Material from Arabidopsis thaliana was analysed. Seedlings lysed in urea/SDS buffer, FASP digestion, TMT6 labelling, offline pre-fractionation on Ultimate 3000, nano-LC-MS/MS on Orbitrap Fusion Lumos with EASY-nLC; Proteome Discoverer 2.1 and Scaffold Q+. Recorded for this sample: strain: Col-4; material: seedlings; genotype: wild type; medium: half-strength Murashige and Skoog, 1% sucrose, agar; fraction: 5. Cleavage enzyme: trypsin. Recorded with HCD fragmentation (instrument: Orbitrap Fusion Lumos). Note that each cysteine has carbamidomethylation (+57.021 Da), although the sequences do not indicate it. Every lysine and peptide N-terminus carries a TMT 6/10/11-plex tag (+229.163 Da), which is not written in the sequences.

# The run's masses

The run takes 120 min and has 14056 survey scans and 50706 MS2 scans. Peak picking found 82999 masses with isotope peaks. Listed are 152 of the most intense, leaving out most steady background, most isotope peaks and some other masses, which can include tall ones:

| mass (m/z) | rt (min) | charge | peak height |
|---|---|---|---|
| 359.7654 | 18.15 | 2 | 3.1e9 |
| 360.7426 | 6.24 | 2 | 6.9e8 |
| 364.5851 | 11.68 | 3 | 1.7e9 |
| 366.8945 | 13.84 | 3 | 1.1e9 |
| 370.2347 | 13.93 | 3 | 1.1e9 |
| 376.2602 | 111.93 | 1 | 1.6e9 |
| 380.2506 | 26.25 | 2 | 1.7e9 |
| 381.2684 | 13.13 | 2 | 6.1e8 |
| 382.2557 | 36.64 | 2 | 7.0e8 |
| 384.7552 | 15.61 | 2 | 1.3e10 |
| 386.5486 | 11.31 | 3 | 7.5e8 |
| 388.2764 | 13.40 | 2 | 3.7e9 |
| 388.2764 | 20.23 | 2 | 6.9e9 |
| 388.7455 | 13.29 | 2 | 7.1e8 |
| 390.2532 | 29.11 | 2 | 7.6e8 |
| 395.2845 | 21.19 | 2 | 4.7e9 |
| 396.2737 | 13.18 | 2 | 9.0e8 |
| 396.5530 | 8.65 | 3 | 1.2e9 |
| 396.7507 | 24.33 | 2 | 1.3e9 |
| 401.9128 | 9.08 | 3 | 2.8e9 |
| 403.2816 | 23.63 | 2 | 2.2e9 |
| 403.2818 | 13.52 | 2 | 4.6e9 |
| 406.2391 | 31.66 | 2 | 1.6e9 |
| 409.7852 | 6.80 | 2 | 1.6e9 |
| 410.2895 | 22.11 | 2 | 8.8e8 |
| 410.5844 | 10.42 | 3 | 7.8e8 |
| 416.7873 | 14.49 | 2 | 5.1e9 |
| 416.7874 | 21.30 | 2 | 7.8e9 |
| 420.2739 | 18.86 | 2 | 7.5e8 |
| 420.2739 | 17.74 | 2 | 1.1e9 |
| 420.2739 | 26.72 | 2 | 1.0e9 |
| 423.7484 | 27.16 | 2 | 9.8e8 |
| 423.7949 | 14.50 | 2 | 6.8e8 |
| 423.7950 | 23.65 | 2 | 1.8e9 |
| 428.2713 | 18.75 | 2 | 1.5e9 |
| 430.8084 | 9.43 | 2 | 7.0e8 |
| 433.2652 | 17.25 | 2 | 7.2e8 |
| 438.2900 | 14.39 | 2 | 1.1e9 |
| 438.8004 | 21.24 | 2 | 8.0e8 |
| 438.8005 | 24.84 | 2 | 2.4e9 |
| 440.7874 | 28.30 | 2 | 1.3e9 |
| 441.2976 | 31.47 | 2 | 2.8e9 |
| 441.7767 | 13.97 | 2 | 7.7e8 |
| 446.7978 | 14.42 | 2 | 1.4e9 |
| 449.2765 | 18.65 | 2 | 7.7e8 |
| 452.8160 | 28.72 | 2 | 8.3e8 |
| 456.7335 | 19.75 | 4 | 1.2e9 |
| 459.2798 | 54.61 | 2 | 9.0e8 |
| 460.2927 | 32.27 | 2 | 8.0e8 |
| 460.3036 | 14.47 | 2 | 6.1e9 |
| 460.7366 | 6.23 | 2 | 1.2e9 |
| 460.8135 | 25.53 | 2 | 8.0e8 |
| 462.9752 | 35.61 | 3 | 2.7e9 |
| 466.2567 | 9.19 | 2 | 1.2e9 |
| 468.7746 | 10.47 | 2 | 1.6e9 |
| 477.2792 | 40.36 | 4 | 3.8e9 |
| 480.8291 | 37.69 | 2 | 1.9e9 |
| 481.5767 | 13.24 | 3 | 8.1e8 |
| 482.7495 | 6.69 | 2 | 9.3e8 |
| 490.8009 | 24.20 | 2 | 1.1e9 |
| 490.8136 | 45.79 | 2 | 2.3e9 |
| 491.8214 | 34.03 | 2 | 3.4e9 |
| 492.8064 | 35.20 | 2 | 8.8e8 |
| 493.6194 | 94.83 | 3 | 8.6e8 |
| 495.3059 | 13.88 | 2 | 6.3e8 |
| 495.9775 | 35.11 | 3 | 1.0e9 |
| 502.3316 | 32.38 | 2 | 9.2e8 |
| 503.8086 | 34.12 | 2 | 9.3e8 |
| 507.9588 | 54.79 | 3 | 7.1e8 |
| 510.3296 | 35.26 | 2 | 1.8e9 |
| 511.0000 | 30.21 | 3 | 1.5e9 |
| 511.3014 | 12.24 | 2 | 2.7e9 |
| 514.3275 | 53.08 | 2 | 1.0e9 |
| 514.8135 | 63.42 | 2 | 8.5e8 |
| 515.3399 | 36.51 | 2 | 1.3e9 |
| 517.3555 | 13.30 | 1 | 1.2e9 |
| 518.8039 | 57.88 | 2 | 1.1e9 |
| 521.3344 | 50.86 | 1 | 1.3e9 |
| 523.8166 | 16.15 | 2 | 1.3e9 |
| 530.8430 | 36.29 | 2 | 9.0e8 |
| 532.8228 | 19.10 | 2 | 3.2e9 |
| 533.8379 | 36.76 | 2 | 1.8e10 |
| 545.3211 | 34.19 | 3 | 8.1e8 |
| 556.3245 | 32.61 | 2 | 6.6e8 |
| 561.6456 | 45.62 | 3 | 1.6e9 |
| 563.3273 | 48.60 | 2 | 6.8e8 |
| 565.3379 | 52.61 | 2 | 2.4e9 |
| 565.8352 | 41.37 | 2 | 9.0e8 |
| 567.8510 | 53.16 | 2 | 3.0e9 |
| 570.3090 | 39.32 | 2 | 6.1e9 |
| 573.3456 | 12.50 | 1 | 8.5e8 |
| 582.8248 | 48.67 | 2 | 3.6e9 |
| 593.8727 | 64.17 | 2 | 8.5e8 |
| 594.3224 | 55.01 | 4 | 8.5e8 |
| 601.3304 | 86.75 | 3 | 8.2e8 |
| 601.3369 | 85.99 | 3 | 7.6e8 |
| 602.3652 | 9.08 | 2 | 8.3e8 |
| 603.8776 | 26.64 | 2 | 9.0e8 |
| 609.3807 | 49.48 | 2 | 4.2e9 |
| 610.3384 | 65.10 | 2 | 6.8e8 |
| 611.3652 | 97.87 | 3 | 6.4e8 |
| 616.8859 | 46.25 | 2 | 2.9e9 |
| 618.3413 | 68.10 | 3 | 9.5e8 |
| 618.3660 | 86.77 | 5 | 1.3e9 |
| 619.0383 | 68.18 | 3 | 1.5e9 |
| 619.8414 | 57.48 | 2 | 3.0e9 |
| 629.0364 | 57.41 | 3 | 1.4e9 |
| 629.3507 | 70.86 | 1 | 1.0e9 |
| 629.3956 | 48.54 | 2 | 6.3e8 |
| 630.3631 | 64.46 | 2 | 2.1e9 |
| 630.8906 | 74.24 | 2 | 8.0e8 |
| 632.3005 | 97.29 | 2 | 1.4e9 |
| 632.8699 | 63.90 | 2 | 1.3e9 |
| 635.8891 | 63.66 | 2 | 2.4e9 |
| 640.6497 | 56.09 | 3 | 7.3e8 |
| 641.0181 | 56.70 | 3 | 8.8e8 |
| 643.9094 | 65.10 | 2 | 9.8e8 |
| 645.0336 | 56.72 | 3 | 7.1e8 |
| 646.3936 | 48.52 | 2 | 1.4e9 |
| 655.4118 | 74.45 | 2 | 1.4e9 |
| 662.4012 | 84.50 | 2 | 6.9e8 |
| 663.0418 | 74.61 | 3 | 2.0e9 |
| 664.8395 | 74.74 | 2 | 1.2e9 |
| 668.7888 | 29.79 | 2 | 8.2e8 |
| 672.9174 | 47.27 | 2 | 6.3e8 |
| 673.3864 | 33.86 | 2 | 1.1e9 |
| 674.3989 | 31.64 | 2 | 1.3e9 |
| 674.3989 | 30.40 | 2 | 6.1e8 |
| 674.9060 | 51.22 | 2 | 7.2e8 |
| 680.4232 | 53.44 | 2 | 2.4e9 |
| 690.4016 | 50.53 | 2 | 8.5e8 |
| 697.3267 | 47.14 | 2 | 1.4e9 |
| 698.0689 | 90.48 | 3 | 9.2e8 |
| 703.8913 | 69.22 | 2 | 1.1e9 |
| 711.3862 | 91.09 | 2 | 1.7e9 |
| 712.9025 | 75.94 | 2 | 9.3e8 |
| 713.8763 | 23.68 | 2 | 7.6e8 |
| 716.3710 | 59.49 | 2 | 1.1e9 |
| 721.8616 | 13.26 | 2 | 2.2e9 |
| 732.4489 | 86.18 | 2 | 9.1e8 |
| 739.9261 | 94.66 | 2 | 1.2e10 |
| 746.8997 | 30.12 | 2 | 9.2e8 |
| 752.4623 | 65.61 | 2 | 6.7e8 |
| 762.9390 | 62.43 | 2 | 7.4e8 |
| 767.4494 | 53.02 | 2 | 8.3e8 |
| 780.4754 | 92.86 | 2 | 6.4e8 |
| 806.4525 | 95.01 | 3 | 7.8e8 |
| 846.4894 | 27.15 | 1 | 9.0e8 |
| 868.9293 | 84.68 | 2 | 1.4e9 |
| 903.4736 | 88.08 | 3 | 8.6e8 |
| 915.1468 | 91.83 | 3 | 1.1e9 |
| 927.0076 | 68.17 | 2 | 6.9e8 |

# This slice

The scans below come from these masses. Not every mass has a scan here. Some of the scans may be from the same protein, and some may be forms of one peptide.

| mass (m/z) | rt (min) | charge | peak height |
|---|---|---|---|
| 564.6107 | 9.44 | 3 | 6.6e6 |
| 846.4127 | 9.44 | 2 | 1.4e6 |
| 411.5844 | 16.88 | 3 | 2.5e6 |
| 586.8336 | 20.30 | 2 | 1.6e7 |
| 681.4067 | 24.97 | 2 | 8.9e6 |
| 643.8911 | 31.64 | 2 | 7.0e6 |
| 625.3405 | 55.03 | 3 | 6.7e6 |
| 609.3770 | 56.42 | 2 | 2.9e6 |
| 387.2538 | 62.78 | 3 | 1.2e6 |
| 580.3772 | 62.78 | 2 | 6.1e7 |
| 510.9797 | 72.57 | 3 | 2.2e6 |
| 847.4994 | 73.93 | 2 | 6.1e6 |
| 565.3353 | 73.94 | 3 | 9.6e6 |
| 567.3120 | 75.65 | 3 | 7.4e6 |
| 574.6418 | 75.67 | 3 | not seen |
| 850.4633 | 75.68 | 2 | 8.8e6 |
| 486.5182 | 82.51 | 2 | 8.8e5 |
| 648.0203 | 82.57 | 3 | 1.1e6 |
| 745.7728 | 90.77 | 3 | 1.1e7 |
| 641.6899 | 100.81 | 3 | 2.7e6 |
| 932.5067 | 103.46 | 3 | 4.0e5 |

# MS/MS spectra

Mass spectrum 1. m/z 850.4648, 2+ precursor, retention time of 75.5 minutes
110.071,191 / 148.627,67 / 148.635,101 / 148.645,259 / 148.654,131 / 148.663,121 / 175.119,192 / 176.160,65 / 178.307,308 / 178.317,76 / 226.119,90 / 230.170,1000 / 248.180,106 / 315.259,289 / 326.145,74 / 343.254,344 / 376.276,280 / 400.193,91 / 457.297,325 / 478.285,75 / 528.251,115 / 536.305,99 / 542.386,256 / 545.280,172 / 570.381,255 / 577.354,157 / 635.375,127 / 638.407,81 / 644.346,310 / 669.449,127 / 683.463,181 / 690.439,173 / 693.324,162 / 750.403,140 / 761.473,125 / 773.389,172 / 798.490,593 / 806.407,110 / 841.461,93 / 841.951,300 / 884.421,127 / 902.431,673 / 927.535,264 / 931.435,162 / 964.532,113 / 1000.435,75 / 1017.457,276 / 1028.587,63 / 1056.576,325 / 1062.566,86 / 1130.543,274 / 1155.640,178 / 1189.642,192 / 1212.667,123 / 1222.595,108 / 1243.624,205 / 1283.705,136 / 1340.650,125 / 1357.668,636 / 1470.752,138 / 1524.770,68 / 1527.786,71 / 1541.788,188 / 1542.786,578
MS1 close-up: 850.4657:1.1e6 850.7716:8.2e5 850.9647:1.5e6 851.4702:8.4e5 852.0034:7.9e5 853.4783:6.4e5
What each peak is: 175.119 y1; 230.170 intact tag; 315.259 a1; 343.254 b1; 400.193 y4-NH3; 457.297 b2; 528.251 y6-NH3; 542.386 a3; 545.280 y6; 570.381 b3; 644.346 y7; 683.463 b4; 773.389 y8; 798.490 b5; 841.461 precursor-H2O++; 841.951 precursor-NH3++; 884.421 y9-H2O; 902.431 y9; 927.535 b6; 1000.435 y10-NH3; 1017.457 y10; 1028.587 a7; 1056.576 b7; 1130.543 y11; 1155.640 b8; 1212.667 b9; 1243.624 y12; 1283.705 b10; 1340.650 y13-NH3; 1357.668 y13
Possible identities:
- INLLDEEVGAGGQR (confidence 99%)

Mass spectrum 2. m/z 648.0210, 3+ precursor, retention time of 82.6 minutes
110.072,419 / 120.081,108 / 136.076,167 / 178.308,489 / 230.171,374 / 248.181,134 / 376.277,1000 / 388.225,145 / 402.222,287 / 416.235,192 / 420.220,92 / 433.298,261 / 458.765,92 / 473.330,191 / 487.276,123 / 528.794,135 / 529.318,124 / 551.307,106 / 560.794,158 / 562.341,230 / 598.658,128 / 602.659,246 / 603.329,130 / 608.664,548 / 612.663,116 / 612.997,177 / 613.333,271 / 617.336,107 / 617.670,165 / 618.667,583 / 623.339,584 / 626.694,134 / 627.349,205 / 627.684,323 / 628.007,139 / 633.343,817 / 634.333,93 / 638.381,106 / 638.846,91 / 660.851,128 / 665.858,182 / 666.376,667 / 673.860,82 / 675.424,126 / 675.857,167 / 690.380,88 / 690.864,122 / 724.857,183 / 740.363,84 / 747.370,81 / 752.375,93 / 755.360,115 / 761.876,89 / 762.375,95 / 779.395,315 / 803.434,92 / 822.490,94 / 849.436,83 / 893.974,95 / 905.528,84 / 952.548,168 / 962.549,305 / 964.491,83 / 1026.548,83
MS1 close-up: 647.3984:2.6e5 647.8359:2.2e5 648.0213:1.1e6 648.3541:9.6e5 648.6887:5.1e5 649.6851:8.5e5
What each peak is: 110.072 immonium H; 120.081 immonium F; 230.171 intact tag; 376.277 y1; 402.222 b5++; 416.235 b2; 433.298 y2; 458.765 b6++; 487.276 b7++; 529.318 b3; 560.794 b8++; 562.341 y3; 626.694 precursor-CH4SO+++; 634.333 b9++; 638.381 a4; 638.846 y9++; 666.376 b4; 675.424 y4; 690.864 b10++; 803.434 b5; 822.490 y5; 905.528 y6-CH4SO; 962.549 y7-CH4SO; 1026.548 y7
Possible identities:
- ADLHHLGM(+15.99)FLEGK (confidence 90%)

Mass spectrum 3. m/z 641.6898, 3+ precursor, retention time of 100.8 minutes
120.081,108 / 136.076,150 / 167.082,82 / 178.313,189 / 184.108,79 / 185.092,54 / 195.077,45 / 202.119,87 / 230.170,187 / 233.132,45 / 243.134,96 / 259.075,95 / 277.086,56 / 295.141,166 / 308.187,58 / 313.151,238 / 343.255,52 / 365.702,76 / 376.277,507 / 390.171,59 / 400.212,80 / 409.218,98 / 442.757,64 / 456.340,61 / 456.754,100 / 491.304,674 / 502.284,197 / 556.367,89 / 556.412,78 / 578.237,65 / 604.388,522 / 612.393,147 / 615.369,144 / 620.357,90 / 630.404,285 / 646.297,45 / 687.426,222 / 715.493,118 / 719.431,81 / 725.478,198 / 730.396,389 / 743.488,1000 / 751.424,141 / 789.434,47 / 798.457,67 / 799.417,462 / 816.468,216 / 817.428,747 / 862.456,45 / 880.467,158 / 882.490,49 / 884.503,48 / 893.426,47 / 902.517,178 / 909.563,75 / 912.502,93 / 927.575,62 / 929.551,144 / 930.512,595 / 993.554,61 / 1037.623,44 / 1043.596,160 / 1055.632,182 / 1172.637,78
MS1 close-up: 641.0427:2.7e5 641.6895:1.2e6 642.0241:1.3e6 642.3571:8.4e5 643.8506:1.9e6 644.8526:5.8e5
What each peak is: 230.170 intact tag; 243.134 LE internal; 259.075 EM(+15.99)-H2O internal; 277.086 EM(+15.99) internal; 376.277 y1; 390.171 LEM(+15.99) internal; 491.304 y2; 502.284 b3; 604.388 y3; 615.369 b4; 620.357 precursor-CH4SO+++; 687.426 y4-CH4SO; 730.396 b5; 751.424 y4; 789.434 a6; 799.417 b6-H2O; 816.468 y5-CH4SO; 817.428 b6; 862.456 y5-H2O; 880.467 y5; 902.517 a7; 912.502 b7-H2O; 929.551 y6-CH4SO; 930.512 b7; 993.554 y6; 1043.596 b8; 1172.637 b9
Possible identities:
- GTNLDSILEM(+15.99)LDK (confidence 99%)

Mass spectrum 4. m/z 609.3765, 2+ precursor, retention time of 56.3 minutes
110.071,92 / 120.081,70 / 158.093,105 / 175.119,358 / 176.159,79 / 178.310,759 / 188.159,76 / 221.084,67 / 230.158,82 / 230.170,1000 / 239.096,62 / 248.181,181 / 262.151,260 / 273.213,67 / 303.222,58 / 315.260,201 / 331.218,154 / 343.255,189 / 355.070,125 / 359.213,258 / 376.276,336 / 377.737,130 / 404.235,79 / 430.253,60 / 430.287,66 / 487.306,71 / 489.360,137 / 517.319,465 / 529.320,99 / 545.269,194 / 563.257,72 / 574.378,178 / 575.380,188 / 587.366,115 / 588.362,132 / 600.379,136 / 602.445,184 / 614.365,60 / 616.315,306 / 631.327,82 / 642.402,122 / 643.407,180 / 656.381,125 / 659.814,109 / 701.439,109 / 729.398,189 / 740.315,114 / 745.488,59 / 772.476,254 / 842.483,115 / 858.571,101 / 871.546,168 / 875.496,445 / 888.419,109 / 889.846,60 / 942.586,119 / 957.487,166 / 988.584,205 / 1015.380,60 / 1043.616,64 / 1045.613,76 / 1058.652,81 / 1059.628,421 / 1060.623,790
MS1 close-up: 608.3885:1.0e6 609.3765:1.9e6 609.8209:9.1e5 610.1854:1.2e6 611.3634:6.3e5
What each peak is: 158.093 y1-NH3; 175.119 y1; 230.170 intact tag; 315.260 a1; 343.255 b1; 430.287 b2; 487.306 b3; 701.439 b5; 772.476 b6; 871.546 b7; 875.496 y9; 942.586 b8
Possible identities:
- ISGLTAVATR (confidence 98%)

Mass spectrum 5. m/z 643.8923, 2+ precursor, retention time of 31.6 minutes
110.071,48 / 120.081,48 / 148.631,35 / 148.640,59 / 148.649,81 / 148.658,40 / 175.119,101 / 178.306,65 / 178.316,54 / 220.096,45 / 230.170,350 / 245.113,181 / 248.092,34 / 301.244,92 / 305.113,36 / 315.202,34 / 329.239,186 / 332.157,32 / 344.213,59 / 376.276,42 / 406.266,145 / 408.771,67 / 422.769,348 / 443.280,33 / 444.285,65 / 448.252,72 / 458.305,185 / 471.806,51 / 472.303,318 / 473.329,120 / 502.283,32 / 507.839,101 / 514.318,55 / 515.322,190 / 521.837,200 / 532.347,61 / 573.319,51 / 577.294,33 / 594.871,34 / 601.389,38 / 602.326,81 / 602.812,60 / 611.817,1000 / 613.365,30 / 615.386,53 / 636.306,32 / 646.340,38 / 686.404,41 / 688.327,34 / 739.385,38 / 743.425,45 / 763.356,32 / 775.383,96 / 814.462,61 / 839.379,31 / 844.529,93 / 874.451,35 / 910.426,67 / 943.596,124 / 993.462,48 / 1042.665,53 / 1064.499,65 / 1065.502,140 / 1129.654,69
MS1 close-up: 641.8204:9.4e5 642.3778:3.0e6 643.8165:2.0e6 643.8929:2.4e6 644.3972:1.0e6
What each peak is: 230.170 intact tag; 344.213 b1; 376.276 y1; 473.329 y2; 502.283 b3; 573.319 b4; 601.389 y4; 686.404 b5; 743.425 b6; 814.462 b7
Possible identities:
- NASALGAPK (confidence 90%)
Probably co-isolated: M(+15.99)FGEEVSSR [z=2] - 175.119 y1; 448.252 y4; 577.294 y5; 763.356 y7; 839.379 b5; 910.426 y8

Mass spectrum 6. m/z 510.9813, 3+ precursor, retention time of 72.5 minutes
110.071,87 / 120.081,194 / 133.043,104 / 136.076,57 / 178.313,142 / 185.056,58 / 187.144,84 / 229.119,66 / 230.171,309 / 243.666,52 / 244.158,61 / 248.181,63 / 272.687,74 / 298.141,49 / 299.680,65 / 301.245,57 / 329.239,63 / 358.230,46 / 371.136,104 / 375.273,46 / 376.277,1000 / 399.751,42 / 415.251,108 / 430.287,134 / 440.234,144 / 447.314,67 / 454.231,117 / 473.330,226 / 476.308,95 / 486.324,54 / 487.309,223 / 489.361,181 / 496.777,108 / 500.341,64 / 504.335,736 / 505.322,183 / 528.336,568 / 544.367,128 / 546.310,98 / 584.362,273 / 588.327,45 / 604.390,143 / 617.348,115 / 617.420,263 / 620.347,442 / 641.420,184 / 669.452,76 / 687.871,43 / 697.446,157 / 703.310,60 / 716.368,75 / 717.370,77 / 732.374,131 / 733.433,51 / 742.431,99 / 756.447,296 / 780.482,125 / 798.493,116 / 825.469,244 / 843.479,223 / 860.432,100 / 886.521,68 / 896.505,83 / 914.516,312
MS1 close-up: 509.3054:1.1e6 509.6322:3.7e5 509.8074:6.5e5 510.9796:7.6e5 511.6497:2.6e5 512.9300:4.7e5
What each peak is: 229.119 ID internal; 230.171 intact tag; 244.158 y2-NH3++; 358.230 b1; 376.277 y1; 415.251 b2; 486.324 y2-H2O; 487.309 y2-NH3; 500.341 a3; 504.335 y2; 528.336 b3; 617.420 y3; 641.420 b4; 756.447 b5; 825.469 b6-H2O; 843.479 b6; 886.521 a7; 896.505 b7-H2O; 914.516 b7
Possible identities:
- QGLIDSALQK (confidence 99%)
Probably co-isolated: SLPGITIDEK [z=3] - 430.287 b2; 505.322 y2; 584.362 b4; 620.347 y3; 697.446 b5; 733.433 y4; 798.493 b6

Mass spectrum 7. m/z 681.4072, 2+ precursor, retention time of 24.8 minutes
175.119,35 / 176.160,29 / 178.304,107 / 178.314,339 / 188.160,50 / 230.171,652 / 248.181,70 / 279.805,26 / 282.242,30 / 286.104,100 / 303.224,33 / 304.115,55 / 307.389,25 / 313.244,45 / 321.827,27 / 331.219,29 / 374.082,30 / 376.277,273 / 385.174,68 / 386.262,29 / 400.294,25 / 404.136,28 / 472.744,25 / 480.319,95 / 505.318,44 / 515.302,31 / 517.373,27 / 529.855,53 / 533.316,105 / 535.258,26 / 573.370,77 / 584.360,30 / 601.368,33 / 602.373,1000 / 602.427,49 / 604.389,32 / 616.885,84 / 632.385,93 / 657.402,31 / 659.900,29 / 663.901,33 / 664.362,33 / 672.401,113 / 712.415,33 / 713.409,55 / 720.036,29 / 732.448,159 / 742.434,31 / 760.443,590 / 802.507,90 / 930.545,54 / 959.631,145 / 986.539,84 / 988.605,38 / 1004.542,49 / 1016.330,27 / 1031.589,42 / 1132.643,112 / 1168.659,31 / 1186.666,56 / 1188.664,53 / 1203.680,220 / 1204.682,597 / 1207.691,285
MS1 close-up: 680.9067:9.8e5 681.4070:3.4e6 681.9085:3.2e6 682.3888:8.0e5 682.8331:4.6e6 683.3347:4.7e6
What each peak is: 230.171 intact tag; 303.224 a1; 331.219 b1; 376.277 y1; 505.318 y2; 515.302 b3-H2O; 533.316 b3; 584.360 y3-H2O; 602.373 y3; 604.389 a4; 632.385 b4; 672.401 precursor-H2O++; 712.415 y4-H2O; 713.409 y4-NH3; 732.448 a5; 742.434 b5-H2O; 760.443 b5; 930.545 y6; 986.539 b7; 1031.589 y7
Possible identities:
- TTTVQPEK (confidence 99%)

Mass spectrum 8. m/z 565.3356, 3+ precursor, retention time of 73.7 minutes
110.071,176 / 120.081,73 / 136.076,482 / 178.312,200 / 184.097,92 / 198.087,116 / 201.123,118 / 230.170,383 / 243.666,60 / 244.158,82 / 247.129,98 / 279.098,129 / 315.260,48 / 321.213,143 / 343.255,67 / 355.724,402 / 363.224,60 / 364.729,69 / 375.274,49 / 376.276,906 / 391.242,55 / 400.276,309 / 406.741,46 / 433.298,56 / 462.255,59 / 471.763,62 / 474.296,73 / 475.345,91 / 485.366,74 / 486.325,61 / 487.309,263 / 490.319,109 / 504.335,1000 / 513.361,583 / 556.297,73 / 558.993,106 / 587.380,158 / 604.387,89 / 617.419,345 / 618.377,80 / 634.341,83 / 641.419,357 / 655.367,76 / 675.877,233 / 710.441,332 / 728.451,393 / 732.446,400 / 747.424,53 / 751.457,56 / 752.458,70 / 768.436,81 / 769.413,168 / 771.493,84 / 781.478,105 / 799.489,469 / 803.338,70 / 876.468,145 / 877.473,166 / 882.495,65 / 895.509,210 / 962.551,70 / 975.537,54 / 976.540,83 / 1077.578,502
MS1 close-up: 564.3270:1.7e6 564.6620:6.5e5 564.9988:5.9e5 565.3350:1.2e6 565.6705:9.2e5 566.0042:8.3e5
What each peak is: 136.076 immonium Y; 230.170 intact tag; 244.158 y2-NH3++; 279.098 YD internal; 376.276 y1; 400.276 b2; 485.366 a3; 486.325 y2-H2O; 487.309 y2-NH3; 504.335 y2; 513.361 b3; 617.419 y3; 641.419 b4; 710.441 b5-H2O; 728.451 b5; 732.446 y4; 771.493 a6; 781.478 b6-H2O; 799.489 b6; 895.509 y5; 962.551 b7; 1077.578 b8
Possible identities:
- GLIQSAYDIQK (confidence 99%)

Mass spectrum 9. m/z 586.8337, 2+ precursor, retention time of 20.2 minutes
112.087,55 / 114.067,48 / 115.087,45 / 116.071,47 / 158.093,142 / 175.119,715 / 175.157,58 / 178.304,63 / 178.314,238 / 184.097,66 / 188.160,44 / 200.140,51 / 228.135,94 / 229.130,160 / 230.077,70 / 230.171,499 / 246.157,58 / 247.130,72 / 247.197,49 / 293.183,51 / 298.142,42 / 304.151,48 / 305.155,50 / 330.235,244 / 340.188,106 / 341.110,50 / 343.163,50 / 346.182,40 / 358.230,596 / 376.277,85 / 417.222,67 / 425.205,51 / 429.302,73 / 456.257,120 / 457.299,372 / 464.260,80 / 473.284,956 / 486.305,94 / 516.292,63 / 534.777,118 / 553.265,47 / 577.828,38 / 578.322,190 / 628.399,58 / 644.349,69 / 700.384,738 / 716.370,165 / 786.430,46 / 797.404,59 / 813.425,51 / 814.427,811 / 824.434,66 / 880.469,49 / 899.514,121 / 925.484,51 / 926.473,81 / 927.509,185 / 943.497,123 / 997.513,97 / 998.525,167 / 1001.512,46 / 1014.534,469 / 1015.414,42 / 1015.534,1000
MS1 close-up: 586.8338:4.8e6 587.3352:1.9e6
What each peak is: 112.087 immonium R-NH3; 158.093 y1-NH3; 175.119 y1; 200.140 VQ-CO internal; 228.135 VQ internal; 229.130 y2-NH3; 230.077 DN internal; 230.171 intact tag; 246.157 y2; 330.235 a1; 343.163 VQD internal; 358.230 b1; 429.302 a2; 456.257 y4-NH3; 457.299 b2; 473.284 y4; 577.828 precursor-H2O++; 578.322 precursor-NH3++; 700.384 b4; 716.370 y6; 786.430 a5; 797.404 b5-NH3; 814.427 b5; 899.514 a6; 927.509 b6
Possible identities:
- QVQDNLAR (confidence 98%)

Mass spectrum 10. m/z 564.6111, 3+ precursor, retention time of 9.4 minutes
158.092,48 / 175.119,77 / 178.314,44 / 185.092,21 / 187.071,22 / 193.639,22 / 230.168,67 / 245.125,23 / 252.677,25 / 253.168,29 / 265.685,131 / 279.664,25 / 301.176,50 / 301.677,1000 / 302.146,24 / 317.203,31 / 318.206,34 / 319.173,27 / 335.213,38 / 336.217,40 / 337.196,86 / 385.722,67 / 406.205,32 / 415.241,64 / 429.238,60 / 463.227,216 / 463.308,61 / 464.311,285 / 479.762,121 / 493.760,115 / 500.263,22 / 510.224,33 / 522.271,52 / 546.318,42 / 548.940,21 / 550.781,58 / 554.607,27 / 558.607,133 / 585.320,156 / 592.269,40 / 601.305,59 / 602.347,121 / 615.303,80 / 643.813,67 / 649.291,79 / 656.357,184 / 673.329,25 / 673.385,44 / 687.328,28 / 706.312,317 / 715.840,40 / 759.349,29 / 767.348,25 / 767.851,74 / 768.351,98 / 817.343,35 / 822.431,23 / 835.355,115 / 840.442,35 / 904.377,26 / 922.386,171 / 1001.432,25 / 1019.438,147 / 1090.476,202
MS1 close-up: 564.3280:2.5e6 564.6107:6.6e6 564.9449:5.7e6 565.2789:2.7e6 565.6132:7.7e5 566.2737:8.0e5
What each peak is: 158.092 y1-NH3; 175.119 y1; 185.092 PS internal; 187.071 DA internal; 193.639 b1++; 230.168 intact tag; 245.125 y2-NH3; 301.677 b3++; 302.146 y3-NH3; 319.173 y3; 337.196 b4++; 385.722 b5++; 406.205 y4; 429.238 b6++; 463.227 y5; 493.760 b7++; 510.224 y11++; 522.271 b8++; 550.781 b9++; 558.607 precursor-H2O+++; 585.320 b3-NH3; 592.269 y6; 602.347 b3; 615.303 b10++; 643.813 b11++; 649.291 y7; 656.357 b4-NH3; 673.385 b4; 687.328 b12++; 706.312 y8; 715.840 b13++; 759.349 b14++; 817.343 y9-H2O; 835.355 y9; 840.442 b6-NH3; 904.377 y10-H2O; 922.386 y10; 1001.432 y11-H2O; 1019.438 y11; 1090.476 y12
Possible identities:
- RTDAPSEGGEGSGSR (confidence 99%)

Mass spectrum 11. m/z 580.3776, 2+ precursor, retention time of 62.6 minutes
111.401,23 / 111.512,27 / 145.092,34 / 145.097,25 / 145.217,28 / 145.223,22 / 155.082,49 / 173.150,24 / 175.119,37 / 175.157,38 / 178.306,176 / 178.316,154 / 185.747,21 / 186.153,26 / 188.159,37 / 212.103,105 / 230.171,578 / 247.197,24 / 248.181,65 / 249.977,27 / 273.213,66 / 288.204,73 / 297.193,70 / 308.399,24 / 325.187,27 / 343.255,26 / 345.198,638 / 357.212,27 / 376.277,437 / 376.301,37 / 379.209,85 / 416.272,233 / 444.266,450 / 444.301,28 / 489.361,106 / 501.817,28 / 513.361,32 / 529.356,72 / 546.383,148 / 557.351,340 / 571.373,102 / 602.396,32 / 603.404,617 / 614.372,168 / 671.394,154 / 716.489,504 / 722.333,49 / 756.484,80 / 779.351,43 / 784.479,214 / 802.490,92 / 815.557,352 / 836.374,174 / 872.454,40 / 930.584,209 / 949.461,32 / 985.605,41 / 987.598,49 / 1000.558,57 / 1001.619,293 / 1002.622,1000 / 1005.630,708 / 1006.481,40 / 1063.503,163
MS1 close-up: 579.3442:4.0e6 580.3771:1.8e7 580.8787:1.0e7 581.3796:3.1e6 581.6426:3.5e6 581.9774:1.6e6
What each peak is: 230.171 intact tag; 345.198 b1; 376.277 y1; 416.272 a2; 444.266 b2; 489.361 y2; 529.356 a3; 546.383 y3; 557.351 b3; 571.373 precursor-H2O++; 603.404 y4; 614.372 b4; 671.394 b5; 716.489 y5; 756.484 a6; 784.479 b6; 815.557 y6
Possible identities:
- DVLGGLK (confidence 99%)

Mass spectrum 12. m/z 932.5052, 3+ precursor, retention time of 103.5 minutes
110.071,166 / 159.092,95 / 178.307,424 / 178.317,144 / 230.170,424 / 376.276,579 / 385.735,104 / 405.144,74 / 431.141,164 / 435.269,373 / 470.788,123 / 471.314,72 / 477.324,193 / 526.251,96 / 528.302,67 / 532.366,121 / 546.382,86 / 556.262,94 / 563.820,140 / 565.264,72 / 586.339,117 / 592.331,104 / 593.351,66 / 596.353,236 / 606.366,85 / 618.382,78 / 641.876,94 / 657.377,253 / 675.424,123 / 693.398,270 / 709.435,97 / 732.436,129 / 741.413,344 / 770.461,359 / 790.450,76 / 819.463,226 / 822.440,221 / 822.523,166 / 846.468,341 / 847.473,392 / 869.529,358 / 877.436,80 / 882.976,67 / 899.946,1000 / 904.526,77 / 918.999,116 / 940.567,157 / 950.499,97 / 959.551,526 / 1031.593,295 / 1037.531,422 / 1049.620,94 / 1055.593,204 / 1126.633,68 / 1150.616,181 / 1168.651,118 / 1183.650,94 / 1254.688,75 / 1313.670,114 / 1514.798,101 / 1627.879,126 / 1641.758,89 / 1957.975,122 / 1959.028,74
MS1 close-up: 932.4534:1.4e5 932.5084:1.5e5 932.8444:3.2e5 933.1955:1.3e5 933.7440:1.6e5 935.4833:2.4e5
What each peak is: 230.170 intact tag; 376.276 y1; 477.324 y2; 586.339 b3; 606.366 y3; 657.377 b4; 693.398 y4; 770.461 b5; 822.440 y5; 869.529 b6; 940.567 b7; 950.499 y6; 1037.531 y7; 1055.593 b8; 1126.633 b9; 1150.616 y8; 1183.650 b10; 1254.688 b11; 1313.670 y9
Possible identities:
- DLQALVADAGANLYISQESETK picked at isotope +1 (confidence 99%)

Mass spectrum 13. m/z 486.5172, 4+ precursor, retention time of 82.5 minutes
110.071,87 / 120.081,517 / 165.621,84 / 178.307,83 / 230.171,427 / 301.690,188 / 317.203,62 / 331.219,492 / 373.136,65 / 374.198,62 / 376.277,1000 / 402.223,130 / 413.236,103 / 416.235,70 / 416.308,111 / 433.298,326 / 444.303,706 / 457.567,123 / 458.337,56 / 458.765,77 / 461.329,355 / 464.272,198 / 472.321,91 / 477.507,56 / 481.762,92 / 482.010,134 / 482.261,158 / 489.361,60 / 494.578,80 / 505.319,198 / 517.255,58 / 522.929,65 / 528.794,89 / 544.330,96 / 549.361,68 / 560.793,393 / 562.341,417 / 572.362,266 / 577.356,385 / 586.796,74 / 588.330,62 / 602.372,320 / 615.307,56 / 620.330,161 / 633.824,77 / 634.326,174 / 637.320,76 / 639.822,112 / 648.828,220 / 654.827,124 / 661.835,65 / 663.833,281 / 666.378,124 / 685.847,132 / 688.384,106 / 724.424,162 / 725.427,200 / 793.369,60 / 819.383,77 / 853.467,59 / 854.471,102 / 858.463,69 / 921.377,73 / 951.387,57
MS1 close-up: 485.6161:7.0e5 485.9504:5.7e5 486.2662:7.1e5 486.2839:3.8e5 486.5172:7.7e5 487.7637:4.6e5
What each peak is: 110.071 immonium H; 120.081 immonium F; 230.171 intact tag; 374.198 b8+++; 376.277 y1; 402.223 b5++; 416.235 b2; 433.298 y2; 458.765 b6++; 544.330 y3-H2O; 560.793 b8++; 562.341 y3; 634.326 b9++; 666.378 b4
Possible identities:
- ADLHHLGM(+15.99)FLEGK picked at isotope +1 (confidence 90%)

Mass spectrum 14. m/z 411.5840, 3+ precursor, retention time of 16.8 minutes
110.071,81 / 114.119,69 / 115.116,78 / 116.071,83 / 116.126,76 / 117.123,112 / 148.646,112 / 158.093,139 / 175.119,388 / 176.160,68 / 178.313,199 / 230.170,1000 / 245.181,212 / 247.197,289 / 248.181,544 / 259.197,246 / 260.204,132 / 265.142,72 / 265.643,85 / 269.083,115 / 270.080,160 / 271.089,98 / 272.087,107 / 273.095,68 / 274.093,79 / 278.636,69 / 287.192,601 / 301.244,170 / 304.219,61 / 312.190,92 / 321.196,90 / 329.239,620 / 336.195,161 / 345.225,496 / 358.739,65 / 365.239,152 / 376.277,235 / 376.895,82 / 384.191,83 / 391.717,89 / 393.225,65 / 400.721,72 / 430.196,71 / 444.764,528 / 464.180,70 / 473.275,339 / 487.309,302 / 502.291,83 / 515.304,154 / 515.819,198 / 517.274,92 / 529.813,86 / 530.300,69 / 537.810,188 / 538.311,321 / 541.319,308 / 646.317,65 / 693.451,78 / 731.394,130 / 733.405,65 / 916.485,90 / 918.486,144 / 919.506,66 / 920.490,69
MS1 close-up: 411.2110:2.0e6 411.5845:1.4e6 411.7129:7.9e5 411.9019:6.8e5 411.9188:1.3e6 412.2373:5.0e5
What each peak is: 158.093 y1-NH3; 175.119 y1; 230.170 intact tag; 345.225 y3; 358.739 b2++; 444.764 b4++; 473.275 b5++; 517.274 y5; 529.813 b6++; 646.317 y6
Possible identities:
- KEGDGLR (confidence 75%)
- other (confidence 25%)

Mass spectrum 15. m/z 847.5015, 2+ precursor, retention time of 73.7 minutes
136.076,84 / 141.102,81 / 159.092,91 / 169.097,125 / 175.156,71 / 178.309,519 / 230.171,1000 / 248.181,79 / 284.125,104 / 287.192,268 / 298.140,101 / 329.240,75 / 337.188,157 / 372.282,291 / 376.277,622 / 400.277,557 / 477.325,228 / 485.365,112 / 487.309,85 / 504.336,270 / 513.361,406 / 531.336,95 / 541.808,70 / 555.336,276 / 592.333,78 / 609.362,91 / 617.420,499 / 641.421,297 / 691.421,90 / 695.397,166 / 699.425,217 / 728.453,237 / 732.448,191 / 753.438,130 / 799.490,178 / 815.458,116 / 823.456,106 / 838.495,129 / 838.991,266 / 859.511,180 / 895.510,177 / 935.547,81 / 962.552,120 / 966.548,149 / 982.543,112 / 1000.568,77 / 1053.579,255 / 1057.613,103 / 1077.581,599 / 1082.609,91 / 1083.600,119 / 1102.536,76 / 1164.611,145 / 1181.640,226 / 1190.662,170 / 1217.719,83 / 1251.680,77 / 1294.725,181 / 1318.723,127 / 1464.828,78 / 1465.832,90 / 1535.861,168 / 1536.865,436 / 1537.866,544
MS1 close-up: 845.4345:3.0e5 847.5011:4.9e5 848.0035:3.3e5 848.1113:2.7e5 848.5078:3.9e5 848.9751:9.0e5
The same neutral mass as scan 8, at another charge and at about the same time. The peaks in common include scan 8's b6, b7, b8, y1, y2, y3, y4 and y5.
What each peak is: 136.076 immonium Y; 230.171 intact tag; 287.192 b1; 372.282 a2; 376.277 y1; 400.277 b2; 485.365 a3; 487.309 y2-NH3; 504.336 y2; 513.361 b3; 617.420 y3; 641.421 b4; 695.397 y10-H2O++; 728.453 b5; 732.448 y4; 799.490 b6; 838.495 precursor-H2O++; 838.991 precursor-NH3++; 895.510 y5; 962.552 b7; 966.548 y6; 1053.579 y7; 1077.581 b8; 1164.611 y8-NH3; 1181.640 y8; 1190.662 b9; 1294.725 y9; 1318.723 b10
Possible identities:
- GLIQSAYDIQK (confidence 99%)
Probably co-isolated: VTTPAPADTPAPAPAEIPAPAPAPTPADVTK [z=4] - 477.325 y2; 531.336 b3; 691.421 y4; 699.425 b5; 859.511 y6; 982.543 b8; 1057.613 y8; 1251.680 b11; 1464.828 y13

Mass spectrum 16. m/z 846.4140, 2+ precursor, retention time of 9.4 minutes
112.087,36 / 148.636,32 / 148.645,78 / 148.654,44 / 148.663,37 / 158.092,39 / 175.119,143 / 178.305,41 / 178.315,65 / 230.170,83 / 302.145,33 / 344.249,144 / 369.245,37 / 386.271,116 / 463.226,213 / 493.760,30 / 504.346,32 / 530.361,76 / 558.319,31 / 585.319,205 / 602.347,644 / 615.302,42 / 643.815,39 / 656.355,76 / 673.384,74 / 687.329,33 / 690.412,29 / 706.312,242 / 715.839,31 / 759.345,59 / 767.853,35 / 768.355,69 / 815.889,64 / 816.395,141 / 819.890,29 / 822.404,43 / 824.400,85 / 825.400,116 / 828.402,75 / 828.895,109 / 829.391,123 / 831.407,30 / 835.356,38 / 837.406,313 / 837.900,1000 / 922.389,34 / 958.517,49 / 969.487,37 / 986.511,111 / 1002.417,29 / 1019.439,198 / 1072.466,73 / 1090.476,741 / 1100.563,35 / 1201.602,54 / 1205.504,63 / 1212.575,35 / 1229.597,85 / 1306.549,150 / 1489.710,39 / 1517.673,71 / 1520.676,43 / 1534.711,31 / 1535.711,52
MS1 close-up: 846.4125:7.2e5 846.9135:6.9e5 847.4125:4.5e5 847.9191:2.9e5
Same neutral mass as scan 10, at another charge and at about the same time. The peaks in common include scan 10's b13++, y1, y5, y8, y9, y10, y11 and y12.
What each peak is: 112.087 immonium R-NH3; 158.092 y1-NH3; 175.119 y1; 230.170 intact tag; 302.145 y3-NH3; 386.271 b1; 463.226 y5; 493.760 b7++; 585.319 b3-NH3; 602.347 b3; 615.302 b10++; 643.815 b11++; 656.355 b4-NH3; 673.384 b4; 687.329 b12++; 706.312 y8; 715.839 b13++; 835.356 y9; 837.406 precursor-H2O++; 837.900 precursor-NH3++; 922.389 y10; 958.517 a7; 969.487 b7-NH3; 986.511 b7; 1002.417 y11-NH3; 1019.439 y11; 1072.466 y12-H2O; 1090.476 y12; 1100.563 b9; 1201.602 a10; 1205.504 y13; 1212.575 b10-NH3; 1229.597 b10; 1306.549 y14
Possible identities:
- RTDAPSEGGEGSGSR (confidence 99%)

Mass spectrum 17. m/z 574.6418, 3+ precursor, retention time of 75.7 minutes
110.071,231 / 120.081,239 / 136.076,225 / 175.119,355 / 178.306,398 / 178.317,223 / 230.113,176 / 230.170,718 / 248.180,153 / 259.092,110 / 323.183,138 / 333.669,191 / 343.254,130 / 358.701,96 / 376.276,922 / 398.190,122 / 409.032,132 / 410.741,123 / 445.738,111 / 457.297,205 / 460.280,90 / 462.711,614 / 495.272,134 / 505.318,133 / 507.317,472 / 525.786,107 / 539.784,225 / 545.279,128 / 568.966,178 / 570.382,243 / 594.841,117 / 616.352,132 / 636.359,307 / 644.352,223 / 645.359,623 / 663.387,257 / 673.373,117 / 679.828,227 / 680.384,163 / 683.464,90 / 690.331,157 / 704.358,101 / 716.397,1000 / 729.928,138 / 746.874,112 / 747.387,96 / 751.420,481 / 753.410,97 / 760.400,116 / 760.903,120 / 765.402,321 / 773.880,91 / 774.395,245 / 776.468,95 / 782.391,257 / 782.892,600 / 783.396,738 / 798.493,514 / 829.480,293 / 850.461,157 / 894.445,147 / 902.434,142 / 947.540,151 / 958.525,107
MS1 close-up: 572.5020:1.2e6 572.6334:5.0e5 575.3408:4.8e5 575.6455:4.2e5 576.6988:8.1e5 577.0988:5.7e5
Relative to scan 1, the neutral mass is about 21.99 Da heavier. The peaks in common include scan 1's b1, b2, b3, b4, b5, y1, y6 and y7.
What each peak is: 175.119 y1; 230.170 intact tag; 343.254 b1; 398.190 y8++; 457.297 b2; 462.711 y9++; 545.279 y6; 568.966 precursor-NH3+++; 570.382 b3; 644.352 y7; 683.464 b4; 690.331 y13++; 798.493 b5
Possible identities:
- INLLDEEVGAGGQR plus a sodium ion in place of a proton (+21.982 Da), site not determined (confidence 90%)

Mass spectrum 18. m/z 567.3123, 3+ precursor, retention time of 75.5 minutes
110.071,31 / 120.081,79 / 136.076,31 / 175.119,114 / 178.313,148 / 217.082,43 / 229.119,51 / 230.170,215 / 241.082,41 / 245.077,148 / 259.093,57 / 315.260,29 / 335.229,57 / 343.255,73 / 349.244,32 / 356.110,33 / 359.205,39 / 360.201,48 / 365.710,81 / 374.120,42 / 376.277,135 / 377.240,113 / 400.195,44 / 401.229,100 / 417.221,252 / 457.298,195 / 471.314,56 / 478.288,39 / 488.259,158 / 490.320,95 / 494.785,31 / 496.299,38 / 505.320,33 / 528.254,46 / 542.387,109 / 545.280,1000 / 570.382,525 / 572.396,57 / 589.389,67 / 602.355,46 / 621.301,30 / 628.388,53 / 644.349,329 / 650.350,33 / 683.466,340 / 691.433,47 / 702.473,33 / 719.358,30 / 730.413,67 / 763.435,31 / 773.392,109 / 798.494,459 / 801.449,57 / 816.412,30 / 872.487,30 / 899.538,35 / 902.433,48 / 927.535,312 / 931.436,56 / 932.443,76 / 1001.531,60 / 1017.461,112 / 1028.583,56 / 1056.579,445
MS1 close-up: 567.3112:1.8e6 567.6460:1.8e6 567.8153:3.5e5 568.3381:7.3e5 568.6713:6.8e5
Same neutral mass as scan 1, in a different charge state and at about the same time. Recurring here: scan 1's b6, b7, y1, y6, y7, y8, y9 and y10.
What each peak is: 175.119 y1; 217.082 DE-CO internal; 229.119 LD internal; 230.170 intact tag; 241.082 EE-H2O internal; 245.077 DE internal; 259.093 EE internal; 315.260 a1; 343.255 b1; 356.110 DEE-H2O internal; 360.201 y3; 374.120 DEE internal; 400.195 y4-NH3; 417.221 y4; 457.298 b2; 488.259 y5; 528.254 y6-NH3; 542.387 a3; 545.280 y6; 570.382 b3; 644.349 y7; 683.466 b4; 773.392 y8; 798.494 b5; 899.538 a6; 902.433 y9; 927.535 b6; 1017.461 y10; 1028.583 a7; 1056.579 b7
Possible identities:
- INLLDEEVGAGGQR (confidence 99%)

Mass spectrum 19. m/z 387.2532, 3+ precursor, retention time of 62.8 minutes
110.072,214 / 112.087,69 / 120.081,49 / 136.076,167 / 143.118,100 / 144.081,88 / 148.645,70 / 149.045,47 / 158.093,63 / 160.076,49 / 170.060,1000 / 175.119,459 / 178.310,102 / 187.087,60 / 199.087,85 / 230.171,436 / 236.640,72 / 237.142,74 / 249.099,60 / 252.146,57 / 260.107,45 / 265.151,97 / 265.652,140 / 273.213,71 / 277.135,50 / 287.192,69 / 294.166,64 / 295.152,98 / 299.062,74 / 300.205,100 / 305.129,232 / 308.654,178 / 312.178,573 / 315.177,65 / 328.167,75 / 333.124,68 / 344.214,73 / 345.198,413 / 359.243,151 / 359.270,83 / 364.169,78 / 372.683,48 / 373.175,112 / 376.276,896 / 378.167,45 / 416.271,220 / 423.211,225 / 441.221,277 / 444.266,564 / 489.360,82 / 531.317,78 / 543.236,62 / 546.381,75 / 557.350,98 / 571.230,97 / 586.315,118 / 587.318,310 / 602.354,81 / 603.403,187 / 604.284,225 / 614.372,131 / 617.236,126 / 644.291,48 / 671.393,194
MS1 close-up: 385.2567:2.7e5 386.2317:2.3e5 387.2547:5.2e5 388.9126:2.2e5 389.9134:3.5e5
The same neutral mass as scan 11, at another charge and at about the same time. The peaks in common include that scan's b2, b3, b4, b5, y1, y2, y3 and y4.
What each peak is: 230.171 intact tag; 345.198 b1; 376.276 y1; 416.271 a2; 444.266 b2; 489.360 y2; 546.381 y3; 557.350 b3; 603.403 y4; 614.372 b4; 671.393 b5
Possible identities:
- DVLGGLK (confidence 99%)

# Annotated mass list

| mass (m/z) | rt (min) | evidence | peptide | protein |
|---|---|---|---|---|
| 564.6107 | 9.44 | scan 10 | RTDAPSEGGEGSGSR | AGO1 |
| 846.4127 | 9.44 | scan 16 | RTDAPSEGGEGSGSR | AGO1 |
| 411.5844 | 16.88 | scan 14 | KEGDGLR (uncertain) | YBEY, if the peptide is right |
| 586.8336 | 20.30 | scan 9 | QVQDNLAR | AGO1 |
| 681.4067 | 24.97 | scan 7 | TTTVQPEK | YBEY |
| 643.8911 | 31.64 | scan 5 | NASALGAPK | PEX6 |
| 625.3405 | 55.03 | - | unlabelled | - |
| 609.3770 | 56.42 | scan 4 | ISGLTAVATR | AGO1 |
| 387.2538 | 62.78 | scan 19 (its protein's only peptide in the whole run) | DVLGGLK | NTR1 (rests on one peptide) |
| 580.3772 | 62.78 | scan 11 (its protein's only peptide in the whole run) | DVLGGLK | NTR1 (rests on one peptide) |
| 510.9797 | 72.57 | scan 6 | QGLIDSALQK | PEX6 |
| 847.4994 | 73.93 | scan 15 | GLIQSAYDIQK | YBEY |
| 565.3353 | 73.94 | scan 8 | GLIQSAYDIQK | YBEY |
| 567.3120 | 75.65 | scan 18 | INLLDEEVGAGGQR | AGO1 |
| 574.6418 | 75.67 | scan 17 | INLLDEEVGAGGQR and a sodium ion in place of a proton (+21.982 Da), position not fixed by the fragments | AGO1 |
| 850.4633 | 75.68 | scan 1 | INLLDEEVGAGGQR | AGO1 |
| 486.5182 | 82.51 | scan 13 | ADLHHLGM(+15.99)FLEGK picked at isotope +1 | AGO1 |
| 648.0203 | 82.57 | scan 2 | ADLHHLGM(+15.99)FLEGK | AGO1 |
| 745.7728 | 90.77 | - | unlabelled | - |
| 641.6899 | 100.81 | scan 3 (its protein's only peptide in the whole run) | GTNLDSILEM(+15.99)LDK | TSA1 (rests on one peptide) |
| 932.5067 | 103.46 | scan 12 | DLQALVADAGANLYISQESETK picked at isotope +1 | PEX6 |

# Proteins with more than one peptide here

- Scans 1, 2, 4, 9, 10, 13, 16, 17 and 18: 5 peptides of Protein argonaute 1 (AGO1, O04379). These scans cover residues 6-20, 269-282, 297-309, 437-446 and 613-620 of its 1048 residues.
- Scans 5, 6 and 12: 3 peptides of Peroxisomal ATPase PEX6 (PEX6, Q8RY16). These scans cover residues 251-260, 578-599 and 643-651 of its 941 residues.
- Scans 7, 8 and 15: 2 peptides of Endoribonuclease YBEY, chloroplastic (YBEY, Q8L5Z4). These scans cover residues 277-295 of its 584 residues. Scan 14 may belong here too.